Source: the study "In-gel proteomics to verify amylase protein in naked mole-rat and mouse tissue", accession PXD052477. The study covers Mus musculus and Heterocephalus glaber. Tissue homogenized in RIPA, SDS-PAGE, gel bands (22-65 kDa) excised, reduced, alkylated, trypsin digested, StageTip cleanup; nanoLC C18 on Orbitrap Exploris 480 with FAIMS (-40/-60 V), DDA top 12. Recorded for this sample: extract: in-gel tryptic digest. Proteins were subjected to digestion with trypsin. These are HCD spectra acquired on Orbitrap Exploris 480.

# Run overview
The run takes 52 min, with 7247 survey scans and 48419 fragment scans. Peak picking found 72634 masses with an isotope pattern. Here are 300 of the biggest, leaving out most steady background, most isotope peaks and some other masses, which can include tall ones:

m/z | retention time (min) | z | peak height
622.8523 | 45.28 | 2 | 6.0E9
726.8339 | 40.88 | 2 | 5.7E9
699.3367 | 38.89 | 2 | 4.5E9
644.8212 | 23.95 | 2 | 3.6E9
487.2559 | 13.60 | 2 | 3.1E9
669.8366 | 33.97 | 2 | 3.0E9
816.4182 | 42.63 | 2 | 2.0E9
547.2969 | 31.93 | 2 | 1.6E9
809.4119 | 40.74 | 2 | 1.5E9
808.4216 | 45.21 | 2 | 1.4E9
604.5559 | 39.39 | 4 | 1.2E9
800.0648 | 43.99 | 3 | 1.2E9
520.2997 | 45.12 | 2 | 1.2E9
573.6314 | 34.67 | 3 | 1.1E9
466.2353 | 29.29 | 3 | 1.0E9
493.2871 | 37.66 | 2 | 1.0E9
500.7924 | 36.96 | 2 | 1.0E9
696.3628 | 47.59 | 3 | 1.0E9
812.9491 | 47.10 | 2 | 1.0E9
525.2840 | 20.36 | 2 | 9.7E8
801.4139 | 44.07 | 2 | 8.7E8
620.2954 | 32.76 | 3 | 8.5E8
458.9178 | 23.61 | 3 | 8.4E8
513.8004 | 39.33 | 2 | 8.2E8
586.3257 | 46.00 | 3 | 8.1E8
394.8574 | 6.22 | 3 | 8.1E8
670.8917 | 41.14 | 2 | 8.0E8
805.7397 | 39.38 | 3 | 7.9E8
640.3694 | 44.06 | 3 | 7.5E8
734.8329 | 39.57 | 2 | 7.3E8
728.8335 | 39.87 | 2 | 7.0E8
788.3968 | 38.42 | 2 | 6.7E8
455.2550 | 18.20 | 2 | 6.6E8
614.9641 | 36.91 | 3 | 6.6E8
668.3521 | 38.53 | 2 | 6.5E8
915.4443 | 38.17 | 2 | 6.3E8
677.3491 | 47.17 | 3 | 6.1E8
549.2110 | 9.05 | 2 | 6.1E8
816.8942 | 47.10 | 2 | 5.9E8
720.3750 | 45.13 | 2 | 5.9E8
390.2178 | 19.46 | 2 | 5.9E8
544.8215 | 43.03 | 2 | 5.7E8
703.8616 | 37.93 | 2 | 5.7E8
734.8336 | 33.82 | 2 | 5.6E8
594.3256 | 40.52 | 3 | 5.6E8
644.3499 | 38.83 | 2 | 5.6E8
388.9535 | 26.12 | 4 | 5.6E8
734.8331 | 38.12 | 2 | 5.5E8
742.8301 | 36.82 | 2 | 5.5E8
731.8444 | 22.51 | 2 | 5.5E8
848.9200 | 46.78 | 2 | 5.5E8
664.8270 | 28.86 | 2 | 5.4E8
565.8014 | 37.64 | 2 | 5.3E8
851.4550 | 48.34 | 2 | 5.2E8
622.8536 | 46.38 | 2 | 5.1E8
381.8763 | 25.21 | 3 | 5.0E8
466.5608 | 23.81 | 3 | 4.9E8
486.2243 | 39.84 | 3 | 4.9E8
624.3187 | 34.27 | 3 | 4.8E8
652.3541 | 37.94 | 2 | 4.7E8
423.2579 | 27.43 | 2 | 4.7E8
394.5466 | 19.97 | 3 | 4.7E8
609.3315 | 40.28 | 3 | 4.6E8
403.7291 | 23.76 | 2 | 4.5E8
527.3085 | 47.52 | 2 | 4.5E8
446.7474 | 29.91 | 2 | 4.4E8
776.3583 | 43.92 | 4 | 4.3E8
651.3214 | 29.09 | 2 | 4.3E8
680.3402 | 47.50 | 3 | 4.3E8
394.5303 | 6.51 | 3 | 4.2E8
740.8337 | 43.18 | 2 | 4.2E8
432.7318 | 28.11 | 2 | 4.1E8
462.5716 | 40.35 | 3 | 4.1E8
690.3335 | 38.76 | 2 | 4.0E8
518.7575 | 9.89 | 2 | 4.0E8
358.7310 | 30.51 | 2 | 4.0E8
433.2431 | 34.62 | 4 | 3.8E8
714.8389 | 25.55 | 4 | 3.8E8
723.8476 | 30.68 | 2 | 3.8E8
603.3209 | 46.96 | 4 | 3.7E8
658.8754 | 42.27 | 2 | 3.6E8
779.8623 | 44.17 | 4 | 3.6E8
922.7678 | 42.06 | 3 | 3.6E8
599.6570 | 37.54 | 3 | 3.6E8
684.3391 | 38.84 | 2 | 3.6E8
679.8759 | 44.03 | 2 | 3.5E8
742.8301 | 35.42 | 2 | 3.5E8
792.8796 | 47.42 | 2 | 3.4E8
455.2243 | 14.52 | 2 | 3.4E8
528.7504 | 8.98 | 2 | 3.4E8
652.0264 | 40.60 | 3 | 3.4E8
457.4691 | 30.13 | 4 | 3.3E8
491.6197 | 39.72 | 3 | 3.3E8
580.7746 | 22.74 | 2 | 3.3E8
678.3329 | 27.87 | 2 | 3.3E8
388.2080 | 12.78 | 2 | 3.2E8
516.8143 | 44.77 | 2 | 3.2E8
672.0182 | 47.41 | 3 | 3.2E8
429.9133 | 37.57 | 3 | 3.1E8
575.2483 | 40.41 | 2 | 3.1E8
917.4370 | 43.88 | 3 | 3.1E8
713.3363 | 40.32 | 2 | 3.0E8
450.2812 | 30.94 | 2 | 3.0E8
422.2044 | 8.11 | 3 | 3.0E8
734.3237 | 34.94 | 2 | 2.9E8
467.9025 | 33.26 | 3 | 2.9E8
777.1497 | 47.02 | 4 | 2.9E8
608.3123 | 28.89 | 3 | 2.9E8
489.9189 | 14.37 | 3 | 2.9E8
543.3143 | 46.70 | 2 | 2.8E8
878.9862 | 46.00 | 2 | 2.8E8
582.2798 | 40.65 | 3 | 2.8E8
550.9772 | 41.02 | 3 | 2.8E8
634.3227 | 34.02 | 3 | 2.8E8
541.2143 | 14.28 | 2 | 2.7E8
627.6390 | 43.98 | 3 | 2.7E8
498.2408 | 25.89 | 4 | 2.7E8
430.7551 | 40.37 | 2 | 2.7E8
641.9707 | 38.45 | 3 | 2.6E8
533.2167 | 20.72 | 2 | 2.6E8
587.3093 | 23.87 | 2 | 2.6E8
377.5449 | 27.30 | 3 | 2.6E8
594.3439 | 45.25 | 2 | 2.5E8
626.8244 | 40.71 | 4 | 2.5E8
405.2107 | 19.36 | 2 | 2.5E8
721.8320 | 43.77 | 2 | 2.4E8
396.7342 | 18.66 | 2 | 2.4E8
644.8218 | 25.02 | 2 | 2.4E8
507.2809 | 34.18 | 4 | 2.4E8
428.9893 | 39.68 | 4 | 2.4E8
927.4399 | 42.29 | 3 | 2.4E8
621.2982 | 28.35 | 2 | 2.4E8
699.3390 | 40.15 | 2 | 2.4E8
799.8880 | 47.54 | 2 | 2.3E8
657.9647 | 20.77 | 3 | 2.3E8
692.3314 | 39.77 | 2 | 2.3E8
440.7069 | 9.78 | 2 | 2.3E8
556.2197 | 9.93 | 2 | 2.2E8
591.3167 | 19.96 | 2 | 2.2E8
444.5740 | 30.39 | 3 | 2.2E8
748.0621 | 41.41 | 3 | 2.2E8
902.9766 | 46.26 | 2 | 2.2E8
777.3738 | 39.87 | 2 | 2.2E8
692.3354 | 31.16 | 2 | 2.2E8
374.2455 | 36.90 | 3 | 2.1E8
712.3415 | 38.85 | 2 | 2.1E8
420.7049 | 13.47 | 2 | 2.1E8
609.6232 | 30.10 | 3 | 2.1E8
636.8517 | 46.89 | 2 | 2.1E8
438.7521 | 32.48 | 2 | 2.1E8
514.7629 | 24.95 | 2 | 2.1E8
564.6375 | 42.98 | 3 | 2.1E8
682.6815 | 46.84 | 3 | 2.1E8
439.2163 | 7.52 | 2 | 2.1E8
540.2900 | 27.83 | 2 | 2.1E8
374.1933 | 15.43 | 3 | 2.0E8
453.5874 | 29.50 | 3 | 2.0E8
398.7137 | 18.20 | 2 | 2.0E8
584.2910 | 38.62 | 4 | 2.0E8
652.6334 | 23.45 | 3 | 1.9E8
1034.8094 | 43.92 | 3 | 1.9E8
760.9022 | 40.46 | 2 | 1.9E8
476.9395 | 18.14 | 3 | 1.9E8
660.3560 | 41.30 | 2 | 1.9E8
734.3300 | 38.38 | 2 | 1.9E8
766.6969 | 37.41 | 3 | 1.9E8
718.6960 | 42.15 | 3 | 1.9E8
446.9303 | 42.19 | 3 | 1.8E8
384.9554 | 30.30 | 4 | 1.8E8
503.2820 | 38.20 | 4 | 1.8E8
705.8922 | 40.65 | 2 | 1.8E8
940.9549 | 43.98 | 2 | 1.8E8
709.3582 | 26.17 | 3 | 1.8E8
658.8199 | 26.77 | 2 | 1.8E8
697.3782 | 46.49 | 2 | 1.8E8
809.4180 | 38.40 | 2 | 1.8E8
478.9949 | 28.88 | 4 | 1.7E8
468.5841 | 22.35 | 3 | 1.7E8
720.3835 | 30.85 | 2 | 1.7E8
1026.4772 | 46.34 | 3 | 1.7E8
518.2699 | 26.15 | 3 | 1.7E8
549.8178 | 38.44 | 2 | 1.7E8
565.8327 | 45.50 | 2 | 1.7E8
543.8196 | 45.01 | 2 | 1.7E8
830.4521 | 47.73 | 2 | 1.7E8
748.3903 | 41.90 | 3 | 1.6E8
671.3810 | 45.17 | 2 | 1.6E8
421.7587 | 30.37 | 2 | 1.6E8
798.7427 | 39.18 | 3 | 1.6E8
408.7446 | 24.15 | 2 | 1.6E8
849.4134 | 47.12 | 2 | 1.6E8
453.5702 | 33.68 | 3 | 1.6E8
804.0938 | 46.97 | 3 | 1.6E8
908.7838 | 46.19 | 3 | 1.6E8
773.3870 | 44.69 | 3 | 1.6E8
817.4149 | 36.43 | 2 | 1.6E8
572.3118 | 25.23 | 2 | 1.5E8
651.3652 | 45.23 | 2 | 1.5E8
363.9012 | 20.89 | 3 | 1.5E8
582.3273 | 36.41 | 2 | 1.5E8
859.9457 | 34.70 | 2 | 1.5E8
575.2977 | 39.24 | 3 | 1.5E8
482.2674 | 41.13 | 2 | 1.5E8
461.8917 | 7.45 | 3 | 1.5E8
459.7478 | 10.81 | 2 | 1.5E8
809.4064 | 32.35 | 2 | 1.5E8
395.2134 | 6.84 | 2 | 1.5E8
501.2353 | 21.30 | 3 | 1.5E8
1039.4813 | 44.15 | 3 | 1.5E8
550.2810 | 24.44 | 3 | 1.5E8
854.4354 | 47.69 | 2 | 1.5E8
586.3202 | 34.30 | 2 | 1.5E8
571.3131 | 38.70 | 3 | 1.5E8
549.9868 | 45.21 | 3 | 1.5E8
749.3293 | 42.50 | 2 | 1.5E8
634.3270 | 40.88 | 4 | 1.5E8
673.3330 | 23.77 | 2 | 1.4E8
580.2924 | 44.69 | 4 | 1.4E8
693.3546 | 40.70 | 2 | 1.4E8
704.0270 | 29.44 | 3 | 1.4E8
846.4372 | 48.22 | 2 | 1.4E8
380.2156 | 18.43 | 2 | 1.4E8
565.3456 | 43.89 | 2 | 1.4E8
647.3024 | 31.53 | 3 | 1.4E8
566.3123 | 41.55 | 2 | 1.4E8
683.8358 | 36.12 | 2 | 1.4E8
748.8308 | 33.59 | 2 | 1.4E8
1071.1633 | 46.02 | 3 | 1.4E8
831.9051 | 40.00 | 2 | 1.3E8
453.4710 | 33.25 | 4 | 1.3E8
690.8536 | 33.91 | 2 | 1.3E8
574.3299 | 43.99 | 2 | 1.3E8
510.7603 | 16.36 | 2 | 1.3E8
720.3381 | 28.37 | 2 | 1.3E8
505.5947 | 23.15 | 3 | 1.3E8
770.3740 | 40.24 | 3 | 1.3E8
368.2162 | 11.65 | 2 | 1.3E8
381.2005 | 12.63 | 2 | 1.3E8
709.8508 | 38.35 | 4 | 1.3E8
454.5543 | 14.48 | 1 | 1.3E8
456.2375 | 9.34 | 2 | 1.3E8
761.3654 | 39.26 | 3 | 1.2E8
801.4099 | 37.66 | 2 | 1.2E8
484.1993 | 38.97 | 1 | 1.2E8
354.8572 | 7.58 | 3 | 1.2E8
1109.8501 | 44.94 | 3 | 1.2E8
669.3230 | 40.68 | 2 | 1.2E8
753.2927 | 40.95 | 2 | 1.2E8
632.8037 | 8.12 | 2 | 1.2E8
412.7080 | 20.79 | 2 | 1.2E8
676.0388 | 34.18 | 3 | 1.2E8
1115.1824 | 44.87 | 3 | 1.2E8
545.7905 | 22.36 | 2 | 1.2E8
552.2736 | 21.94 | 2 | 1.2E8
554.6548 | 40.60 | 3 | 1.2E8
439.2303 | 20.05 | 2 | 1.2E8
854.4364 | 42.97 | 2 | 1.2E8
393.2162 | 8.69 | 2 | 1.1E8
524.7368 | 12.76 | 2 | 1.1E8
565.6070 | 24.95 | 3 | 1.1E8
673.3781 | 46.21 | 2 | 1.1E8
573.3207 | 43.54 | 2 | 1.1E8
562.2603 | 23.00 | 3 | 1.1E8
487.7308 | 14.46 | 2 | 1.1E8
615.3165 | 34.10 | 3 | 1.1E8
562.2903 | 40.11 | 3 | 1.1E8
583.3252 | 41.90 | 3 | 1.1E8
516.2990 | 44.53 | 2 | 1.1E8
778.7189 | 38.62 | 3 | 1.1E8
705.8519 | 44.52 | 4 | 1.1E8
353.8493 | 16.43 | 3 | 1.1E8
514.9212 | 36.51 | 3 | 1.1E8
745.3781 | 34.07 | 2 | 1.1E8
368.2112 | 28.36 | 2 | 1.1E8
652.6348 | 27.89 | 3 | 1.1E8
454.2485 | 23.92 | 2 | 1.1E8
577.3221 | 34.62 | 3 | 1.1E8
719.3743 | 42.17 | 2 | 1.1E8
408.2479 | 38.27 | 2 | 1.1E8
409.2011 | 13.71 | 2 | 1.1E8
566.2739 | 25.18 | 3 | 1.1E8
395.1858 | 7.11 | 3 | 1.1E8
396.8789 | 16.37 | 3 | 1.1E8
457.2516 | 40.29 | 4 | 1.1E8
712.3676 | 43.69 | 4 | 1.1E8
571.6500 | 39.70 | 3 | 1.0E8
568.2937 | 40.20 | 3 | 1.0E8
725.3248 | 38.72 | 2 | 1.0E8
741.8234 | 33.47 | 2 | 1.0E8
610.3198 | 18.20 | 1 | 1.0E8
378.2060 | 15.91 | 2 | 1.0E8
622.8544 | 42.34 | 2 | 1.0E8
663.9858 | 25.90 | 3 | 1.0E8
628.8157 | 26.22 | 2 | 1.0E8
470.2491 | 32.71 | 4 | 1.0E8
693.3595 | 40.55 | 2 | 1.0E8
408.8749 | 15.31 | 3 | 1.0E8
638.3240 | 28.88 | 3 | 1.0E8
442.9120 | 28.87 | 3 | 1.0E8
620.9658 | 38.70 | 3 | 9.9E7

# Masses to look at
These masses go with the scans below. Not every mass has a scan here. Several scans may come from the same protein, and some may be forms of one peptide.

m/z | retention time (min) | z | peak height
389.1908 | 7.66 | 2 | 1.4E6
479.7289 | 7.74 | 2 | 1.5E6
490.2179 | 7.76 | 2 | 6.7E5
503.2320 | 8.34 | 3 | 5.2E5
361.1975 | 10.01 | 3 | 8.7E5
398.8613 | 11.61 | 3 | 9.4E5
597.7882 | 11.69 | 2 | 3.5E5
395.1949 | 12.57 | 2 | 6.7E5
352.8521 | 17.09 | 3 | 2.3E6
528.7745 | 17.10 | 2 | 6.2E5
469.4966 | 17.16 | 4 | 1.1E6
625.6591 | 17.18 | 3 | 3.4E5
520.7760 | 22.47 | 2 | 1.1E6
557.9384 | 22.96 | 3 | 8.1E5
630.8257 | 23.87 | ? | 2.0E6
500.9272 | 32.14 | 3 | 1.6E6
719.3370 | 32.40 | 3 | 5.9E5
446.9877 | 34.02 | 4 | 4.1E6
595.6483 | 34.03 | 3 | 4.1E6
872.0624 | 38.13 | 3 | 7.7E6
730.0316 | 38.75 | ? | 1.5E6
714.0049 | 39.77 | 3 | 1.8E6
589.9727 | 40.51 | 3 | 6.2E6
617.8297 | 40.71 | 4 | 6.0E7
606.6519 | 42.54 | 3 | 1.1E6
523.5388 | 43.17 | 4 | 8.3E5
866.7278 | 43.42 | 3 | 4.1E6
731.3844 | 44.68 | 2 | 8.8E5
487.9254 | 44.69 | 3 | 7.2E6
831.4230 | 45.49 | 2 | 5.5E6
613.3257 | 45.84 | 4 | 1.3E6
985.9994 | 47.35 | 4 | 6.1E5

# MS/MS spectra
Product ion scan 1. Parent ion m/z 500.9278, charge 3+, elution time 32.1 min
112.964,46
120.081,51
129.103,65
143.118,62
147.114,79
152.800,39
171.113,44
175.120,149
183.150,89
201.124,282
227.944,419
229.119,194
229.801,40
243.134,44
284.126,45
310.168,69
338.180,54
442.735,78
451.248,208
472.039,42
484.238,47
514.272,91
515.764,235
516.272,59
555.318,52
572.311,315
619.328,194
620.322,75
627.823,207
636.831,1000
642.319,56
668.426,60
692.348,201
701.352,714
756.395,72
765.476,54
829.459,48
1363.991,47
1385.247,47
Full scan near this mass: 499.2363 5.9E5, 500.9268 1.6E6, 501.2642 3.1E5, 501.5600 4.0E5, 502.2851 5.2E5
Ranking:
1. VEELEQELARER (near certain)
Matched peaks:
  175.120 y1
  201.124 a2
  229.119 b2
  243.134 int. EL
  442.735 y7-NH3(2+)
  451.248 y7(2+)
  514.272 y4-NH3
  515.764 y8(2+)
  572.311 y9(2+)
  627.823 y10-H2O(2+)
  636.831 y10(2+)
  692.348 y11-H2O(2+)
  701.352 y11(2+)
  756.395 y6-NH3

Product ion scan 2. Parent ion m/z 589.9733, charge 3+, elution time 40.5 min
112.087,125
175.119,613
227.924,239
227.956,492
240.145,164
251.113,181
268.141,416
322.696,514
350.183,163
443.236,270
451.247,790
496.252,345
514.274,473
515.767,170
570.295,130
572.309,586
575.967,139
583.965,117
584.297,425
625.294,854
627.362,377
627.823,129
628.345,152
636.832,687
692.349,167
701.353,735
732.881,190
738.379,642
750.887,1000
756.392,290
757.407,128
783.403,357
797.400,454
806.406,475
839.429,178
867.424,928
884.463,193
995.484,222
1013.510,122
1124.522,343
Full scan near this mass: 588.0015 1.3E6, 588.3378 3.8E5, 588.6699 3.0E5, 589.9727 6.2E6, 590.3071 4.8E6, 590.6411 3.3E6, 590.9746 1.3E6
Against scan 1, this peptide measures about 267.14 Da heavier. Recurring here: that scan's y1, y7(2+), y8(2+), y9(2+), y10(2+) and y11(2+). Shifted by that mass: scan 1's b2 to 496.252 (b4 here).
Ranking:
1. [Gln->pyro-Glu]-QRVEELEQELARER (near certain)
Matched peaks:
  112.087 immonium R-NH3
  175.119 y1
  240.145 a2
  251.113 b2-NH3
  268.141 b2
  322.696 y5(2+)
  350.183 b3-NH3
  443.236 y3-NH3
  451.247 y7(2+)
  496.252 b4
  514.274 y4-NH3
  515.767 y8(2+)
  572.309 y9(2+)
  583.965 prec-H2O(3+)
  584.297 prec-NH3(3+)
  625.294 b5
  627.362 y5-NH3
  627.823 y10-H2O(2+)
  636.832 y10(2+)
  692.349 y11-H2O(2+)
  701.353 y11(2+)
  732.881 b12(2+)
  738.379 b6
  750.887 y12(2+)
  797.400 b13(2+)
  839.429 a7
  867.424 b7
  884.463 y7-NH3
  995.484 b8
  1013.510 y8-NH3
  1124.522 b9

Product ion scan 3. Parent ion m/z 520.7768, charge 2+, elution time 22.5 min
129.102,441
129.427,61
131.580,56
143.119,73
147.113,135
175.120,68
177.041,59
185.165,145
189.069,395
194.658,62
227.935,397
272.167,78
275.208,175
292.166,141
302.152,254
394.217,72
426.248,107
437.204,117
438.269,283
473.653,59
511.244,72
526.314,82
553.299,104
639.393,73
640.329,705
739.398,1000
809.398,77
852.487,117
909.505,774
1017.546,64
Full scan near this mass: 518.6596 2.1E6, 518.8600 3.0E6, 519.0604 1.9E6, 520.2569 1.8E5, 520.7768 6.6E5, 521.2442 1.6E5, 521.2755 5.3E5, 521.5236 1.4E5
Ranking:
1. MGIVSDYKK (near certain)
Matched peaks:
  129.102 y1-H2O
  147.113 y1
  189.069 b2
  275.208 y2
  292.166 int. YK
  302.152 b3
  438.269 y3
  553.299 y4
  640.329 y5
  739.398 y6
  852.487 y7
  909.505 y8

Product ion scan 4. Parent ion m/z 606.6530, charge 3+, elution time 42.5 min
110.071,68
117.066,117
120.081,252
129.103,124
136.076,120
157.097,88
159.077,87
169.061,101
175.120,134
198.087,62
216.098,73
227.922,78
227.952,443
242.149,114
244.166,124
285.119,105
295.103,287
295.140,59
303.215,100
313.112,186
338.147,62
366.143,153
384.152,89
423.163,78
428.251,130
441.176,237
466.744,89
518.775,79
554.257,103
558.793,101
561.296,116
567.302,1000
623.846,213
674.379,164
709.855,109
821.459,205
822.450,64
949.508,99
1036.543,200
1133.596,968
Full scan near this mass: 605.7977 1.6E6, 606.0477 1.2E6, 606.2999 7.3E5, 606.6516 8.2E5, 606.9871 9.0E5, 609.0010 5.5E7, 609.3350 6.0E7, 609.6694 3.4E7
Ranking:
1. EGGSAGLIPSQFLEEKR (near certain)
Matched peaks:
  120.081 immonium F
  159.077 a2
  169.061 b2-H2O
  175.120 y1
  216.098 a3
  242.149 int. AGL
  303.215 y2
  313.112 b4-H2O
  384.152 b5-H2O
  441.176 b6-H2O
  466.744 y7-NH3(2+)
  518.775 y8(2+)
  554.257 b7-H2O
  558.793 y9-NH3(2+)
  561.296 y4
  567.302 y9(2+)
  623.846 y10(2+)
  674.379 y5
  821.459 y6
  949.508 y7
  1036.543 y8
  1133.596 y9

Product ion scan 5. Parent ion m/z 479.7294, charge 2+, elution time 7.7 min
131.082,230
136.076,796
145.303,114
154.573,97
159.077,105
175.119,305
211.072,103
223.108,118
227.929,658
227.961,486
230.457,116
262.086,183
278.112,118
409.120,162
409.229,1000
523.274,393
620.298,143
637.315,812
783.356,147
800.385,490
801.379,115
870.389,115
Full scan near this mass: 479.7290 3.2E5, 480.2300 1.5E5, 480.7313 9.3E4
Ranking:
1. ASYNNPHR (near certain)
Matched peaks:
  131.082 a2
  136.076 immonium Y
  159.077 b2
  175.119 y1
  278.112 int. YN
  409.229 y3
  523.274 y4
  620.298 y5-NH3
  637.315 y5
  783.356 y6-NH3
  800.385 y6
  870.389 y7-NH3

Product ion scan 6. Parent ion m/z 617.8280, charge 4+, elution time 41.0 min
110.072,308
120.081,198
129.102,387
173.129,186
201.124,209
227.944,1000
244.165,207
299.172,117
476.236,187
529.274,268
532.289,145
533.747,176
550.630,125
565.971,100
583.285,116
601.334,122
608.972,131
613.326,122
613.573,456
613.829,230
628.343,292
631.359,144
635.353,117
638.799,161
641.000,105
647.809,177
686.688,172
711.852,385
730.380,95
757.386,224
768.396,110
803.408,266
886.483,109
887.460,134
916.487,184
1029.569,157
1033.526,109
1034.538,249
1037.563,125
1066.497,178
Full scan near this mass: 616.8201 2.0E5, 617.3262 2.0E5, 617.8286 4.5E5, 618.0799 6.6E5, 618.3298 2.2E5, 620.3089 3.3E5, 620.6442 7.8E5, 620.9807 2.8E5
Ranking:
1. QGLLHVGDIIKEVN[Deamidated]GHEVGNNPK (near certain)
Matched peaks:
  110.072 immonium H
  129.102 y1-H2O
  244.165 y2
  299.172 b3
  476.236 y9(2+)
  529.274 y5
  532.289 b5-NH3
  533.747 y10(2+)
  583.285 y11(2+)
  613.326 prec-H2O(4+)
  613.573 prec-NH3(4+)
  613.829 prec-NH3(4+) iso1
  628.343 y6
  631.359 b6-NH3
  638.799 y12-H2O(2+)
  647.809 y12(2+)
  711.852 y13(2+)
  757.386 y7
  768.396 y14(2+)
  803.408 b8-NH3
  916.487 b9-NH3
  1029.569 b10-NH3
  1066.497 y10

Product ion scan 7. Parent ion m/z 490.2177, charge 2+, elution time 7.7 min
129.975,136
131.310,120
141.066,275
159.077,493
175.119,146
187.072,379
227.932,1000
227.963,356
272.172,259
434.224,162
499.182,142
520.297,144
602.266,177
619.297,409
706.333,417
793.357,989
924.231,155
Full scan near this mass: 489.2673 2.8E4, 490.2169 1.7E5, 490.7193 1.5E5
Ranking:
1. GESSQGMQR (near certain)
Matched peaks:
  159.077 a2
  175.119 y1
  187.072 b2
  434.224 y3
  602.266 y5-NH3
  619.297 y5
  706.333 y6
  793.357 y7

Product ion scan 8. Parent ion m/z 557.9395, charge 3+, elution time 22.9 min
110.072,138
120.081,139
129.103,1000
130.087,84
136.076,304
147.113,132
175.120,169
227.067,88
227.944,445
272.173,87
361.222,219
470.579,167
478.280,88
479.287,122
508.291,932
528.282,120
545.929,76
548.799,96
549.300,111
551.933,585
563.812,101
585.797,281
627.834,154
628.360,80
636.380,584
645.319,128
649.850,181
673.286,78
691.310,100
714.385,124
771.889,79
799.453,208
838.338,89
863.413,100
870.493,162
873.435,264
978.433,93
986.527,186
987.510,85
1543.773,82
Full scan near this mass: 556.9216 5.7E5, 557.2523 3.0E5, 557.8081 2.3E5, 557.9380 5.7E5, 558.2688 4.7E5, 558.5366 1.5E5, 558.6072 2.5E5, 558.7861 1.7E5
Ranking:
1. EDEKDGQAYKFVSR (near certain)
Matched peaks:
  120.081 immonium F
  136.076 immonium Y
  175.120 y1
  227.067 b2-H2O
  361.222 y3
  508.291 y4
  528.282 y9(2+)
  551.933 prec-H2O(3+)
  585.797 y10(2+)
  636.380 y5
  649.850 y11(2+)
  714.385 y12(2+)
  771.889 y13(2+)
  799.453 y6
  870.493 y7

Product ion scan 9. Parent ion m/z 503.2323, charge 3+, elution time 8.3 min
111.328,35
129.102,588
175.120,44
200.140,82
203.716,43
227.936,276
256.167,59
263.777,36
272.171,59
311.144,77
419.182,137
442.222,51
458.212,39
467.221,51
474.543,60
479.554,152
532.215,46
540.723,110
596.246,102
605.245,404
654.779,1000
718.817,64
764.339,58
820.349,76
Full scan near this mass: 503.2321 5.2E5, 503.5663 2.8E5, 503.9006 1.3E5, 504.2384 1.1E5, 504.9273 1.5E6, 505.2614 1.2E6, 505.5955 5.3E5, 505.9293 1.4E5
Ranking: unassigned

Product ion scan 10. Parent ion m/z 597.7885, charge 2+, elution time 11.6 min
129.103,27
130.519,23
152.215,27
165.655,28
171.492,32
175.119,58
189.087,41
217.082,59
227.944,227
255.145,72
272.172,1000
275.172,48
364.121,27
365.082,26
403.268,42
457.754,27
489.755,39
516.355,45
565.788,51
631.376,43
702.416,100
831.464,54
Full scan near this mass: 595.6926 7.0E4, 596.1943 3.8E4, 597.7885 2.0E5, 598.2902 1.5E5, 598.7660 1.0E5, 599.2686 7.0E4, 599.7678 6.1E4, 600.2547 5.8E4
Ranking:
1. SEM[Oxidation]EADIKAGK (near certain)
Matched peaks:
  129.103 y1-H2O
  189.087 a2
  217.082 b2
  275.172 y3
  364.121 b3
  403.268 y4
  457.754 y9-CH4SO(2+)
  489.755 y9(2+)
  516.355 y5
  565.788 prec-CH4SO(2+)
  631.376 y6
  702.416 y7
  831.464 y8

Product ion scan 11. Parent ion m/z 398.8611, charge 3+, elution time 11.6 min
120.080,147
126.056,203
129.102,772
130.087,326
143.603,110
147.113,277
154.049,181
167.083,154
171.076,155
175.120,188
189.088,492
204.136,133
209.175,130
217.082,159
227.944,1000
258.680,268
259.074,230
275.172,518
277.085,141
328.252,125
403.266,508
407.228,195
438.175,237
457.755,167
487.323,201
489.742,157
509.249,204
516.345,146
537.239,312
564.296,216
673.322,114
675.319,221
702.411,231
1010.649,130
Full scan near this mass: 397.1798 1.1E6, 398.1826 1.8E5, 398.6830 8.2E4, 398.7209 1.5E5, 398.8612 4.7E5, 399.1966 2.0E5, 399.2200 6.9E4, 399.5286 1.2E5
The same neutral mass as scan 10, in a different charge state and at about the same time. The peaks in common include scan 10's b2, y3, y4, y5 and y7.
Ranking:
1. SEM[Oxidation]EADIKAGK (near certain)
Matched peaks:
  129.102 y1-H2O
  130.087 y1-NH3
  147.113 y1
  189.088 a2
  204.136 y2
  217.082 b2
  258.680 y5(2+)
  275.172 y3
  403.266 y4
  407.228 y8-H2O(2+)
  489.742 y9(2+)
  516.345 y5
  702.411 y7

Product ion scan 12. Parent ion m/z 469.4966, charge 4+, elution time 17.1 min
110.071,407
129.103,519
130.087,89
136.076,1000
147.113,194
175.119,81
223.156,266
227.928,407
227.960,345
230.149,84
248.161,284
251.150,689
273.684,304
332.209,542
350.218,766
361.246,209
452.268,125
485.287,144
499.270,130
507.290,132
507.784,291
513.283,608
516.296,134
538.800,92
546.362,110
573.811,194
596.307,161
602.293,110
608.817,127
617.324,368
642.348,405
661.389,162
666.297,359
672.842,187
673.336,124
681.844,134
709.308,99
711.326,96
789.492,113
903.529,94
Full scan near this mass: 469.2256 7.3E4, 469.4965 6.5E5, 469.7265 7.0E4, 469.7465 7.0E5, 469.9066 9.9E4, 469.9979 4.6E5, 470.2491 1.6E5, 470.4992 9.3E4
Ranking:
1. HLVYESDQNKDGKLTK (near certain)
Matched peaks:
  110.071 immonium H
  129.103 y1-H2O
  130.087 y1-NH3
  136.076 immonium Y
  147.113 y1
  223.156 a2
  230.149 y2-H2O
  248.161 y2
  251.150 b2
  273.684 y5(2+)
  332.209 b3-H2O
  350.218 b3
  361.246 y3
  452.268 y8(2+)
  485.287 a4
  507.290 y9-H2O(2+)
  507.784 y9-NH3(2+)
  513.283 b4
  516.296 y9(2+)
  546.362 y5
  573.811 y10(2+)
  608.817 y11-NH3(2+)
  617.324 y11(2+)
  661.389 y6
  672.842 y12-H2O(2+)
  673.336 y12-NH3(2+)
  681.844 y12(2+)
  789.492 y7
  903.529 y8

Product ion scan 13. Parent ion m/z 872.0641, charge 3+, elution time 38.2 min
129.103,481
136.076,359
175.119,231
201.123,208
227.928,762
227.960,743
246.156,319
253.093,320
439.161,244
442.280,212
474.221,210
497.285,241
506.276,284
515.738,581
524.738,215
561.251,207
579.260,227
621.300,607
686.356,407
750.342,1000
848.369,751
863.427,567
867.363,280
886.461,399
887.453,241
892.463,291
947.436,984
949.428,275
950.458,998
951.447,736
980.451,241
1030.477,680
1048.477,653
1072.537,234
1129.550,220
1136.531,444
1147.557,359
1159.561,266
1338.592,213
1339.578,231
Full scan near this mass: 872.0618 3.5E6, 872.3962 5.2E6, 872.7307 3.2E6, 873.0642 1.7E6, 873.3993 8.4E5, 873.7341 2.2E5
Ranking:
1. KTEDSASEVTVEDSGESLEDLM[Oxidation]AR (near certain)
Matched peaks:
  175.119 y1
  201.123 int. VT
  246.156 y2
  442.280 y4-CH4SO
  474.221 b4
  506.276 y4
  515.738 b10-H2O(2+)
  524.738 b10(2+)
  561.251 b5
  621.300 y5
  750.342 y6
  848.369 b8
  863.427 y7
  867.363 b17-H2O(2+)
  886.461 y8-CH4SO
  947.436 b9
  950.458 y8
  1030.477 b10-H2O
  1048.477 b10
  1129.550 b11-H2O
  1136.531 y10
  1147.557 b11
  1159.561 y11-CH4SO
  1338.592 y12

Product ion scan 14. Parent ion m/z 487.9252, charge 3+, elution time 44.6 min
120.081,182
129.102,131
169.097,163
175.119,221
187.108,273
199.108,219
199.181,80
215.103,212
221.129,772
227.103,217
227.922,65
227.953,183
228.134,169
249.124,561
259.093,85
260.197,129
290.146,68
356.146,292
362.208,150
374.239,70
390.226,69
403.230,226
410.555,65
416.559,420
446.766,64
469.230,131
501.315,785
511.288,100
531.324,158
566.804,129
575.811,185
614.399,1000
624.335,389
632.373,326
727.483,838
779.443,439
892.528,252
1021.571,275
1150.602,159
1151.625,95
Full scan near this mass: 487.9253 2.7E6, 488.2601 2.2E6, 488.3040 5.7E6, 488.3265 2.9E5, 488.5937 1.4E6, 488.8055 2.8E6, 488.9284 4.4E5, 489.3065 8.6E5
Ranking:
1. VDPEELFTKLDR (near certain)
Matched peaks:
  120.081 immonium F
  175.119 y1
  187.108 a2
  215.103 b2
  290.146 y2
  356.146 int. PEE
  362.208 int. LFT
  390.226 y6(2+)
  403.230 y3
  416.559 y10(3+)
  446.766 y7(2+)
  469.230 int. PEEL
  511.288 y8(2+)
  531.324 y4
  566.804 y9-H2O(2+)
  575.811 y9(2+)
  624.335 y10(2+)
  632.373 y5
  779.443 y6
  892.528 y7
  1021.571 y8
  1150.602 y9

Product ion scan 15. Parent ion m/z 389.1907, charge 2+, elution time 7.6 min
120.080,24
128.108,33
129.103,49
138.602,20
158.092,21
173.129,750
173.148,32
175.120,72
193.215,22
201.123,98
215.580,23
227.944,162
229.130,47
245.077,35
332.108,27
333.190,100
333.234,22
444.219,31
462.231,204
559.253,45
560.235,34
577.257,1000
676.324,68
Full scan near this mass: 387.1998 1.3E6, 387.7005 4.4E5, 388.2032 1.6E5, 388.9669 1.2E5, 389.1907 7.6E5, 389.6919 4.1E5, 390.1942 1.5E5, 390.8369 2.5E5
Ranking:
1. TVDESAR (near certain)
Matched peaks:
  158.092 y1-NH3
  173.129 a2
  175.120 y1
  201.123 b2
  229.130 y2-NH3
  245.077 int. DE
  332.108 int. DES
  333.190 y3
  444.219 y4-H2O
  462.231 y4
  559.253 y5-H2O
  560.235 y5-NH3
  577.257 y5
  676.324 y6

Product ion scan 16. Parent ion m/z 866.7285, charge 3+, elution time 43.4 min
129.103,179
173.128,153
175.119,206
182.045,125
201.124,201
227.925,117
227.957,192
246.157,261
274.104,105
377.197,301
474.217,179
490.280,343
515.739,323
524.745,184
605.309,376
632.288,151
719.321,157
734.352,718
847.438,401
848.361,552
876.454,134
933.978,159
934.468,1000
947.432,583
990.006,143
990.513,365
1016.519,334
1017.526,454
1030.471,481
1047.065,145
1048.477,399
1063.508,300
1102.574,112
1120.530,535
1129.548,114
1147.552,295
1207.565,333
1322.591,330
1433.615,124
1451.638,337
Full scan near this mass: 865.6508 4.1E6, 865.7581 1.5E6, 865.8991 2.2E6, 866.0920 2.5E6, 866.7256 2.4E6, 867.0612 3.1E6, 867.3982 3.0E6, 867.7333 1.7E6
Against scan 13, this peptide measures about 16.01 Da lighter. The peaks in common include that scan's b4, b8, b9, b10, b10(2+), b11, y1 and y2. Moved by the same mass: scan 13's y4 to 490.280, y6 to 734.352, y7 to 847.438, y8 to 934.468, y10 to 1120.530.
Ranking:
1. KTEDSASEVTVEDSGESLEDLMAR (near certain)
Matched peaks:
  173.128 int. VT-CO
  175.119 y1
  201.124 int. VT
  246.157 y2
  274.104 int. DSA
  377.197 y3
  474.217 b4
  490.280 y4
  515.739 b10-H2O(2+)
  524.745 b10(2+)
  605.309 y5
  632.288 b6
  719.321 b7
  734.352 y6
  847.438 y7
  848.361 b8
  934.468 y8
  947.432 b9
  1030.471 b10-H2O
  1048.477 b10
  1063.508 y9
  1120.530 y10
  1129.548 b11-H2O
  1147.552 b11
  1207.565 y11
  1322.591 y12
  1433.615 y13-H2O
  1451.638 y13

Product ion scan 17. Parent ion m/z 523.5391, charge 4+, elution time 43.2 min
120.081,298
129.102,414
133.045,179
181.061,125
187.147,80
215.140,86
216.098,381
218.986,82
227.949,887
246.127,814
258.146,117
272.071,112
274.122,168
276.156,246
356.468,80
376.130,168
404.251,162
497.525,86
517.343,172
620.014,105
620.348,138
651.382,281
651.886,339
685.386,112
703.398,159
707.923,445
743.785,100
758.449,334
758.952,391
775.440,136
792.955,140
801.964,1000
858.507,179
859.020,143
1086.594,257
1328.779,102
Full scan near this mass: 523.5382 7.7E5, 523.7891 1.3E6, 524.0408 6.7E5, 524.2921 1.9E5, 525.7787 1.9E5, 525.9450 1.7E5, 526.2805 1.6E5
Ranking:
1. SQC[Carbamidomethyl]LSTLVRPVFGELKEK (near certain)
Matched peaks:
  120.081 immonium F
  129.102 y1-H2O
  133.045 immonium C(cam)
  215.140 int. TL
  216.098 b2
  246.127 int. C[Carbamidomethyl]L-CO
  258.146 y2-H2O
  274.122 int. C[Carbamidomethyl]L
  276.156 y2
  376.130 b3
  404.251 y3
  651.382 y11(2+)
  651.886 y11(2+) iso1
  685.386 y6-H2O
  703.398 y6
  707.923 y12(2+)
  758.449 y13(2+)
  758.952 y13(2+) iso1
  792.955 y14-H2O(2+)
  801.964 y14(2+)
  858.507 y15(2+)

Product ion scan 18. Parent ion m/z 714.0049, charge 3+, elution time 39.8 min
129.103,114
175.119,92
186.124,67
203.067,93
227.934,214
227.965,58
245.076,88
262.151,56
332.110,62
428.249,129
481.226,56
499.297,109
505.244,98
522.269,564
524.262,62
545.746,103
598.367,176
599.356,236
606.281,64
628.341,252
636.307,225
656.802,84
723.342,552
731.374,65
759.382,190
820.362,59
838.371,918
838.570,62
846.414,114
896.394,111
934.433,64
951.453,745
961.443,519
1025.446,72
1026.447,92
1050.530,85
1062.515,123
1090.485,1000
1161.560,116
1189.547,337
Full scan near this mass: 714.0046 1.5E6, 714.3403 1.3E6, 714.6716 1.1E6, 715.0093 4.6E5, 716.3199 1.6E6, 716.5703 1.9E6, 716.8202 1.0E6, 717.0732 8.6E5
Ranking:
1. TRIQEMSDEVLDSNPYSR (near certain)
Matched peaks:
  175.119 y1
  186.124 b3(2+)
  203.067 int. SD
  245.076 int. DE
  262.151 y2
  332.110 int. SDE
  481.226 b8(2+)
  499.297 b4
  505.244 y4-NH3
  522.269 y4
  545.746 b9(2+)
  628.341 b5
  636.307 y5
  723.342 y6
  759.382 b6
  820.362 y7-H2O
  838.371 y7
  846.414 b7
  934.433 y8-NH3
  951.453 y8
  961.443 b8
  1050.530 y9
  1090.485 b9
  1161.560 y10-H2O
  1189.547 b10

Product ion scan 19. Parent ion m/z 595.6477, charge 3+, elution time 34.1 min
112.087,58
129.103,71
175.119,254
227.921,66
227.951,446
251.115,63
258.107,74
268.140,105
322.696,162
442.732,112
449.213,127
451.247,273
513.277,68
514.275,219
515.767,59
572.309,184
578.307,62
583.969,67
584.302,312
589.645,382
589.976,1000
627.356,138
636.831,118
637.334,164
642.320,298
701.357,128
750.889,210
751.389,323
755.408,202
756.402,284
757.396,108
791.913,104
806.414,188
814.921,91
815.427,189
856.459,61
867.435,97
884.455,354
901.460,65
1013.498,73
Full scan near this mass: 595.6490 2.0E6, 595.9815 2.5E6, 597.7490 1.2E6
Compared with scan 2, this peptide measures about 17.02 Da heavier. Recurring here: scan 2's y1, y5(2+), y7(2+), y8(2+), y9(2+), y10(2+), y11(2+) and y12(2+). Shifted by that mass: scan 2's b4 to 513.277, b5 to 642.320, b6 to 755.408, b7 to 884.455.
Ranking:
1. QRVEELEQELARER (near certain)
Matched peaks:
  112.087 immonium R-NH3
  175.119 y1
  258.107 int. EQ
  268.140 b2-NH3
  322.696 y5(2+)
  442.732 b7(2+)
  451.247 y7(2+)
  513.277 b4
  514.275 y4-NH3
  515.767 y8(2+)
  572.309 y9(2+)
  589.645 prec-H2O(3+)
  589.976 prec-NH3(3+)
  627.356 y5-NH3
  636.831 y10(2+)
  637.334 y10(2+) iso1
  642.320 b5
  701.357 y11(2+)
  750.889 y12(2+)
  751.389 y12(2+) iso1
  755.408 b6
  756.402 y6-NH3
  867.435 b7-NH3
  884.455 b7
  1013.498 y8-NH3

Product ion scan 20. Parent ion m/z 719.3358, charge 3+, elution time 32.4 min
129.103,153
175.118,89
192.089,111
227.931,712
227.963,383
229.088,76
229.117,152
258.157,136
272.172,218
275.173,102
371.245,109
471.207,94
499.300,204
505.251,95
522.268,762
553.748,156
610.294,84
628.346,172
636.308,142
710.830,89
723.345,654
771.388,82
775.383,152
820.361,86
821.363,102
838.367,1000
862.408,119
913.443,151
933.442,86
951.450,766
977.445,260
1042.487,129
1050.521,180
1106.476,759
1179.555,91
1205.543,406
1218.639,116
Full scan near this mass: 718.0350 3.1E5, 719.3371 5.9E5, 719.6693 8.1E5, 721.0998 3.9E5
Against scan 18, the neutral mass is about 15.99 Da heavier. Recurring here: scan 18's b5, y1, y4, y5, y6, y7, y8 and y9. Shifted by that mass, divided by the ion's charge: scan 18's b6 to 775.383, b7 to 862.408, b8 to 977.445, b9 to 1106.476, b9(2+) to 553.748.
Ranking:
1. TRIQEM[Oxidation]SDEVLDSNPYSR (near certain)
Matched peaks:
  175.118 y1
  229.117 int. EV
  258.157 b2
  371.245 b3
  499.300 b4
  522.268 y4
  553.748 b9(2+)
  628.346 b5
  636.308 y5
  723.345 y6
  775.383 b6
  820.361 y7-H2O
  838.367 y7
  862.408 b7
  913.443 b8-CH4SO
  933.442 y8-H2O
  951.450 y8
  977.445 b8
  1042.487 b9-CH4SO
  1050.521 y9
  1106.476 b9
  1179.555 y10
  1205.543 b10

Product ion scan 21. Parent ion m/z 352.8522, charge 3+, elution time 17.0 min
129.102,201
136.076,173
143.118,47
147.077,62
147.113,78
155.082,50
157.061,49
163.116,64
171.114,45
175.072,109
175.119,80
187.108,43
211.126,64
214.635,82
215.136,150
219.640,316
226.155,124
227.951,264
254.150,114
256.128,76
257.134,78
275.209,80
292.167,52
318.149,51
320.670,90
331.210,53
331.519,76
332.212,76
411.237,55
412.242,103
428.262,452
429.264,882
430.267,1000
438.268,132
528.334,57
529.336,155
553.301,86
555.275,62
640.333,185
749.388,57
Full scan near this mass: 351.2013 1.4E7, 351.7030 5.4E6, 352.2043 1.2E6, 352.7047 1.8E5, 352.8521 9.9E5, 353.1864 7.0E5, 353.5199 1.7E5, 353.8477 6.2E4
Compared with scan 3, this peptide measures about 16.00 Da heavier. Recurring here: scan 3's y1, y2, y3, y4 and y5. Shifted by that mass: that scan's b3 to 318.149.
Ranking:
1. M[Oxidation]GIVSDYKK (near certain)
Matched peaks:
  129.102 y1-H2O
  136.076 immonium Y
  147.113 y1
  211.126 y3-NH3(2+)
  219.640 y3(2+)
  254.150 b3-CH4SO
  275.209 y2
  318.149 b3
  320.670 y5(2+)
  331.519 prec-CH4SO(3+)
  438.268 y3
  553.301 y4
  640.333 y5

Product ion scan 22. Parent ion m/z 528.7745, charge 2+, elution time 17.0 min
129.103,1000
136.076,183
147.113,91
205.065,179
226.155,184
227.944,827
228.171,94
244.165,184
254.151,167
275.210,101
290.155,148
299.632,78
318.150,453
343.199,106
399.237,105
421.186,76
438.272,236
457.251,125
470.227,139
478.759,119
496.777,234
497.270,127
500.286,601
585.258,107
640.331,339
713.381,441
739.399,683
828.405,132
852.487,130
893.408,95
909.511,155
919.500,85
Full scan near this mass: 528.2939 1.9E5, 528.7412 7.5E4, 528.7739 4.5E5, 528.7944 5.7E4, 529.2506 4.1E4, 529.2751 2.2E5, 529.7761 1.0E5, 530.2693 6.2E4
The same neutral mass as scan 21, at another charge and at about the same time. The peaks in common include scan 21's b3, y1, y2, y3 and y5.
Ranking:
1. M[Oxidation]GIVSDYKK (near certain)
Matched peaks:
  129.103 y1-H2O
  136.076 immonium Y
  147.113 y1
  205.065 b2
  254.151 b3-CH4SO
  275.210 y2
  290.155 a3
  318.150 b3
  438.272 y3
  496.777 prec-CH4SO(2+)
  640.331 y5
  739.399 y6
  852.487 y7
  893.408 b8-NH3
  909.511 y8

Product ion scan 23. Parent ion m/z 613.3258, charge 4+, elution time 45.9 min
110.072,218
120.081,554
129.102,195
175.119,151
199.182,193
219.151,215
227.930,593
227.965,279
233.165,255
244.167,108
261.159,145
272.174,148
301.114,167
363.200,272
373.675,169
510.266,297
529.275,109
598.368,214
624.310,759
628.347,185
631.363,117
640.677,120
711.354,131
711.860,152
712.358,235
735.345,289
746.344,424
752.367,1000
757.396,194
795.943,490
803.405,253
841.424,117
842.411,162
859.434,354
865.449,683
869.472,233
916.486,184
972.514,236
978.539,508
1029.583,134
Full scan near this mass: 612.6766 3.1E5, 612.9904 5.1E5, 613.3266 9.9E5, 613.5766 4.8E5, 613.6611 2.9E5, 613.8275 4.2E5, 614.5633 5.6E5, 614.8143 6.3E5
Compared with scan 6, this peptide measures about 18.01 Da lighter. Recurring here: that scan's y2, y5, y6 and y7.
Ranking:
1. [Gln->pyro-Glu]-QGLLHVGDIIKEVNGHEVGNNPK (very likely)
Matched peaks:
  110.072 immonium H
  129.102 y1-H2O
  244.167 y2
  529.275 y5
  628.347 y6
  631.363 b6
  711.354 y13(2+)
  711.860 y13(2+) iso1
  712.358 y13(2+) iso2
  757.396 y7
  803.405 b8
  916.486 b9
  1029.583 b10

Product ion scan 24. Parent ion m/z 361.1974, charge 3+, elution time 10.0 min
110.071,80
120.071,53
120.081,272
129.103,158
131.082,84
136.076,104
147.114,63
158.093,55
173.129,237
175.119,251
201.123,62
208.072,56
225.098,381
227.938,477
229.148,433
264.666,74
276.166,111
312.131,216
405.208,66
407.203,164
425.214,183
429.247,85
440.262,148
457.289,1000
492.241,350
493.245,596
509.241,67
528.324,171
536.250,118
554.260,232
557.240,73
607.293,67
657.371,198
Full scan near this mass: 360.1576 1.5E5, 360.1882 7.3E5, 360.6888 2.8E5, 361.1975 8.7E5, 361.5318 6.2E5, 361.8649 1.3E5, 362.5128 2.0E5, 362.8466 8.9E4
Ranking:
1. SHSLEAPGKR (near certain)
Matched peaks:
  110.071 immonium H
  158.093 y1-NH3
  173.129 int. SL-CO
  175.119 y1
  201.123 int. SL
  225.098 b2
  229.148 y4(2+)
  264.666 y5(2+)
  312.131 b3
  407.203 b4-H2O
  425.214 b4
  429.247 y8(2+)
  440.262 y4-NH3
  457.289 y4
  528.324 y5
  536.250 b5-H2O
  554.260 b5
  607.293 b6-H2O
  657.371 y6

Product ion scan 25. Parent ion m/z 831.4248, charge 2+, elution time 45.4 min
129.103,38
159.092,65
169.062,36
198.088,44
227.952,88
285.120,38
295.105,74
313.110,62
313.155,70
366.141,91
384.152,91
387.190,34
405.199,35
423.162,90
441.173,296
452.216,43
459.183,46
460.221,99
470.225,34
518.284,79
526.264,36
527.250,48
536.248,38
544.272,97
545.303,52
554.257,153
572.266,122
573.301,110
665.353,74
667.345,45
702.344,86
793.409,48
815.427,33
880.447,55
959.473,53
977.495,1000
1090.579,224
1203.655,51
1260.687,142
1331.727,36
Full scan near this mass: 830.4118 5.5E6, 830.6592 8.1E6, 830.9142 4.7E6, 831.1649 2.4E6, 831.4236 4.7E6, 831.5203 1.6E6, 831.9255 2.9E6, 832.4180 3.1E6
Compared with scan 4, this peptide measures about 156.10 Da lighter. Shifted by that mass: that scan's y4 to 405.199 (y3 here), y5 to 518.284 (y4 here), y6 to 665.353 (y5 here), y7 to 793.409 (y6 here), y8 to 880.447 (y7 here).
Ranking:
1. EGGSAGLIPSQFLEEK (near certain)
Matched peaks:
  129.103 y1-H2O
  169.062 b2-H2O
  313.110 b4-H2O
  384.152 b5-H2O
  387.190 y3-H2O
  405.199 y3
  441.173 b6-H2O
  459.183 b6
  460.221 int. PSQF
  518.284 y4
  544.272 a7
  554.257 b7-H2O
  572.266 b7
  573.301 int. PSQFL
  665.353 y5
  667.345 b8-H2O
  702.344 int. PSQFLE
  793.409 y6
  880.447 y7
  959.473 y8-H2O
  977.495 y8
  1090.579 y9
  1203.655 y10
  1260.687 y11
  1331.727 y12

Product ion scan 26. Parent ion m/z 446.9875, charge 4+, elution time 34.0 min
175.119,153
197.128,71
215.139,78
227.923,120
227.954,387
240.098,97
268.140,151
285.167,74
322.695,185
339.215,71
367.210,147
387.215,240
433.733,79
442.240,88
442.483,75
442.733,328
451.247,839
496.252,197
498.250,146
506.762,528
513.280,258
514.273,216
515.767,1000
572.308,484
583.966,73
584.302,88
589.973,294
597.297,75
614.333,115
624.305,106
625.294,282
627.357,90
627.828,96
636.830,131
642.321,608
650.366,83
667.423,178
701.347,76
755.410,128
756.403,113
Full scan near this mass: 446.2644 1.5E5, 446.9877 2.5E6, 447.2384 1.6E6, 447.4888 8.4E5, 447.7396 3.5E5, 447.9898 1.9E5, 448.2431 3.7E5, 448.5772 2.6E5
Same neutral mass as scan 19, at another charge and at about the same time. Shared peaks include that scan's b7(2+), y1, y5(2+), y7(2+), y8(2+), y9(2+), y10(2+) and y11(2+).
Ranking:
1. QRVEELEQELARER (near certain)
Matched peaks:
  175.119 y1
  268.140 b2-NH3
  285.167 b2
  322.695 y5(2+)
  367.210 b3-NH3
  387.215 y6(2+)
  442.240 y7-H2O(2+)
  442.483 prec-H2O(4+)
  442.733 b7(2+)
  451.247 y7(2+)
  496.252 b4-NH3
  498.250 b8-NH3(2+)
  506.762 b8(2+)
  513.280 b4
  514.273 y4-NH3
  515.767 y8(2+)
  572.308 y9(2+)
  624.305 b5-H2O
  625.294 b5-NH3
  627.357 y5-NH3
  627.828 b10(2+)
  636.830 y10(2+)
  642.321 b5
  701.347 y11(2+)
  755.410 b6
  756.403 y6-NH3

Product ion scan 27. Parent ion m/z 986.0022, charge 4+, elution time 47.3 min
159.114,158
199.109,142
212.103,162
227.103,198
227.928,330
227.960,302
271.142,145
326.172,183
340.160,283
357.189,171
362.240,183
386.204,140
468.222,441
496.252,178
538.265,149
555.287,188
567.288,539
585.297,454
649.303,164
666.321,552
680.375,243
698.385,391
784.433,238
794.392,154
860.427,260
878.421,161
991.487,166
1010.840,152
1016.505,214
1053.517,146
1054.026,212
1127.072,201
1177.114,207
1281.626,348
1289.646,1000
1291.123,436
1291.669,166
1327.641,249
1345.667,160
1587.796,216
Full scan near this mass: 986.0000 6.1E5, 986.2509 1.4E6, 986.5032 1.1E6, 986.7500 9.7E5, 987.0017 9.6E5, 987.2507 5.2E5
Ranking:
1. SVGAAQAIPTPNQQPEVFYNQIFINNEWHDAVSKK (very likely)
Matched peaks:
  159.114 a2
  199.109 int. PT
  212.103 int. PN
  227.103 int. PE
  271.142 int. AAQ
  326.172 int. PEV
  340.160 int. PNQ
  362.240 y3
  386.204 b5
  468.222 int. PNQQ
  496.252 b6-H2O
  538.265 int. PTPNQ
  567.288 b7-H2O
  585.297 b7
  666.321 int. PTPNQQ
  680.375 b8-H2O
  698.385 b8
  784.433 y7
  794.392 y13(2+)
  1053.517 y17(2+)
  1054.026 y17(2+) iso1
  1127.072 y18(2+)
  1289.646 y21(2+)
  1327.641 y11
  1587.796 y13

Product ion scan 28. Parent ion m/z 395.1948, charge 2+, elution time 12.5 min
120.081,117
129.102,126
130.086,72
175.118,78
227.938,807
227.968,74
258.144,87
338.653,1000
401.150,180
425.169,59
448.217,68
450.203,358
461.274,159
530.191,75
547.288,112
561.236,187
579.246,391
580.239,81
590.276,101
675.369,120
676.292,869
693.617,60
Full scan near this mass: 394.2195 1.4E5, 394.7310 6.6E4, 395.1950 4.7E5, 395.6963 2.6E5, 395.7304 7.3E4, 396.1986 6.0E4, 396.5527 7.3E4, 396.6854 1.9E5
Ranking: unassigned

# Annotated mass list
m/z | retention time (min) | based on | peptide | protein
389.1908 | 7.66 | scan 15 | TVDESAR | Pals2
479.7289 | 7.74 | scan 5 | ASYNNPHR | Rad23a
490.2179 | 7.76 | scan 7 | GESSQGMQR | Cd200
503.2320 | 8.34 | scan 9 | unknown | -
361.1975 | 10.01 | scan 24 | SHSLEAPGKR | Dlgap3
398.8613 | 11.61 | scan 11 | SEM[Oxidation]EADIKAGK | Pals2
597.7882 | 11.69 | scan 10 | SEM[Oxidation]EADIKAGK | Pals2
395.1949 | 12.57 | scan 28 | unknown | -
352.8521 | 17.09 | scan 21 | M[Oxidation]GIVSDYKK | Uba5
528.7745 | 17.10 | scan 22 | M[Oxidation]GIVSDYKK | Uba5
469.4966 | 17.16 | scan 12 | HLVYESDQNKDGKLTK | Calu
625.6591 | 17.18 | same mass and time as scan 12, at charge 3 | HLVYESDQNKDGKLTK | Calu
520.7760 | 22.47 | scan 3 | MGIVSDYKK | Uba5
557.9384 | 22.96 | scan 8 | EDEKDGQAYKFVSR | Pals2
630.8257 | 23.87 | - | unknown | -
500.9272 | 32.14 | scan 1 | VEELEQELARER | Uba5
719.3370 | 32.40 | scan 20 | TRIQEM[Oxidation]SDEVLDSNPYSR | Uba5
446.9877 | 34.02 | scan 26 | QRVEELEQELARER | Uba5
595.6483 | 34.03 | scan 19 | QRVEELEQELARER | Uba5
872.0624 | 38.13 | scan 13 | KTEDSASEVTVEDSGESLEDLM[Oxidation]AR | Uba5
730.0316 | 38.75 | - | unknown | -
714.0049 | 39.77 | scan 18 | TRIQEMSDEVLDSNPYSR | Uba5
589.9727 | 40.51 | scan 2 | [Gln->pyro-Glu]-QRVEELEQELARER | Uba5
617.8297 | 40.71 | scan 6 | QGLLHVGDIIKEVN[Deamidated]GHEVGNNPK | Pals2
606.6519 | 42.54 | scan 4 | EGGSAGLIPSQFLEEKR | Pals2
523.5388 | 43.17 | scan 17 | SQC[Carbamidomethyl]LSTLVRPVFGELKEK | Stk25
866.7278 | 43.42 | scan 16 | KTEDSASEVTVEDSGESLEDLMAR | Uba5
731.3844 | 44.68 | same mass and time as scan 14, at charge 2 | VDPEELFTKLDR | Stk25
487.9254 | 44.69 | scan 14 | VDPEELFTKLDR | Stk25
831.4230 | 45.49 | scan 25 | EGGSAGLIPSQFLEEK | Pals2
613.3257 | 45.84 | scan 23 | [Gln->pyro-Glu]-QGLLHVGDIIKEVNGHEVGNNPK | Pals2
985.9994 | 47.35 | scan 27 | SVGAAQAIPTPNQQPEVFYNQIFINNEWHDAVSKK | Aldh2

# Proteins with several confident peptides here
- Scans 1, 2, 3, 13, 16, 18, 19, 20, 21, 22 and 26: 5 peptides of Ubiquitin-like modifier-activating enzyme 5 (Uba5, Q8VE47, Mus musculus). These scans cover residues 10-23, 36-53, 60-68 and 376-399 of its 403 residues.
- Scans 4, 6, 8, 10, 11, 15, 23 and 25: 6 peptides of Protein PALS2 (Pals2, Q9JLB0, Mus musculus). These scans cover residues 165-187, 280-296, 392-416 and 502-508 of its 553 residues.
- Scans 14 and 17: 2 peptides of Serine/threonine-protein kinase 25 (Stk25, Q9Z2W1, Mus musculus). These scans cover residues 14-25 and 355-372 of its 426 residues.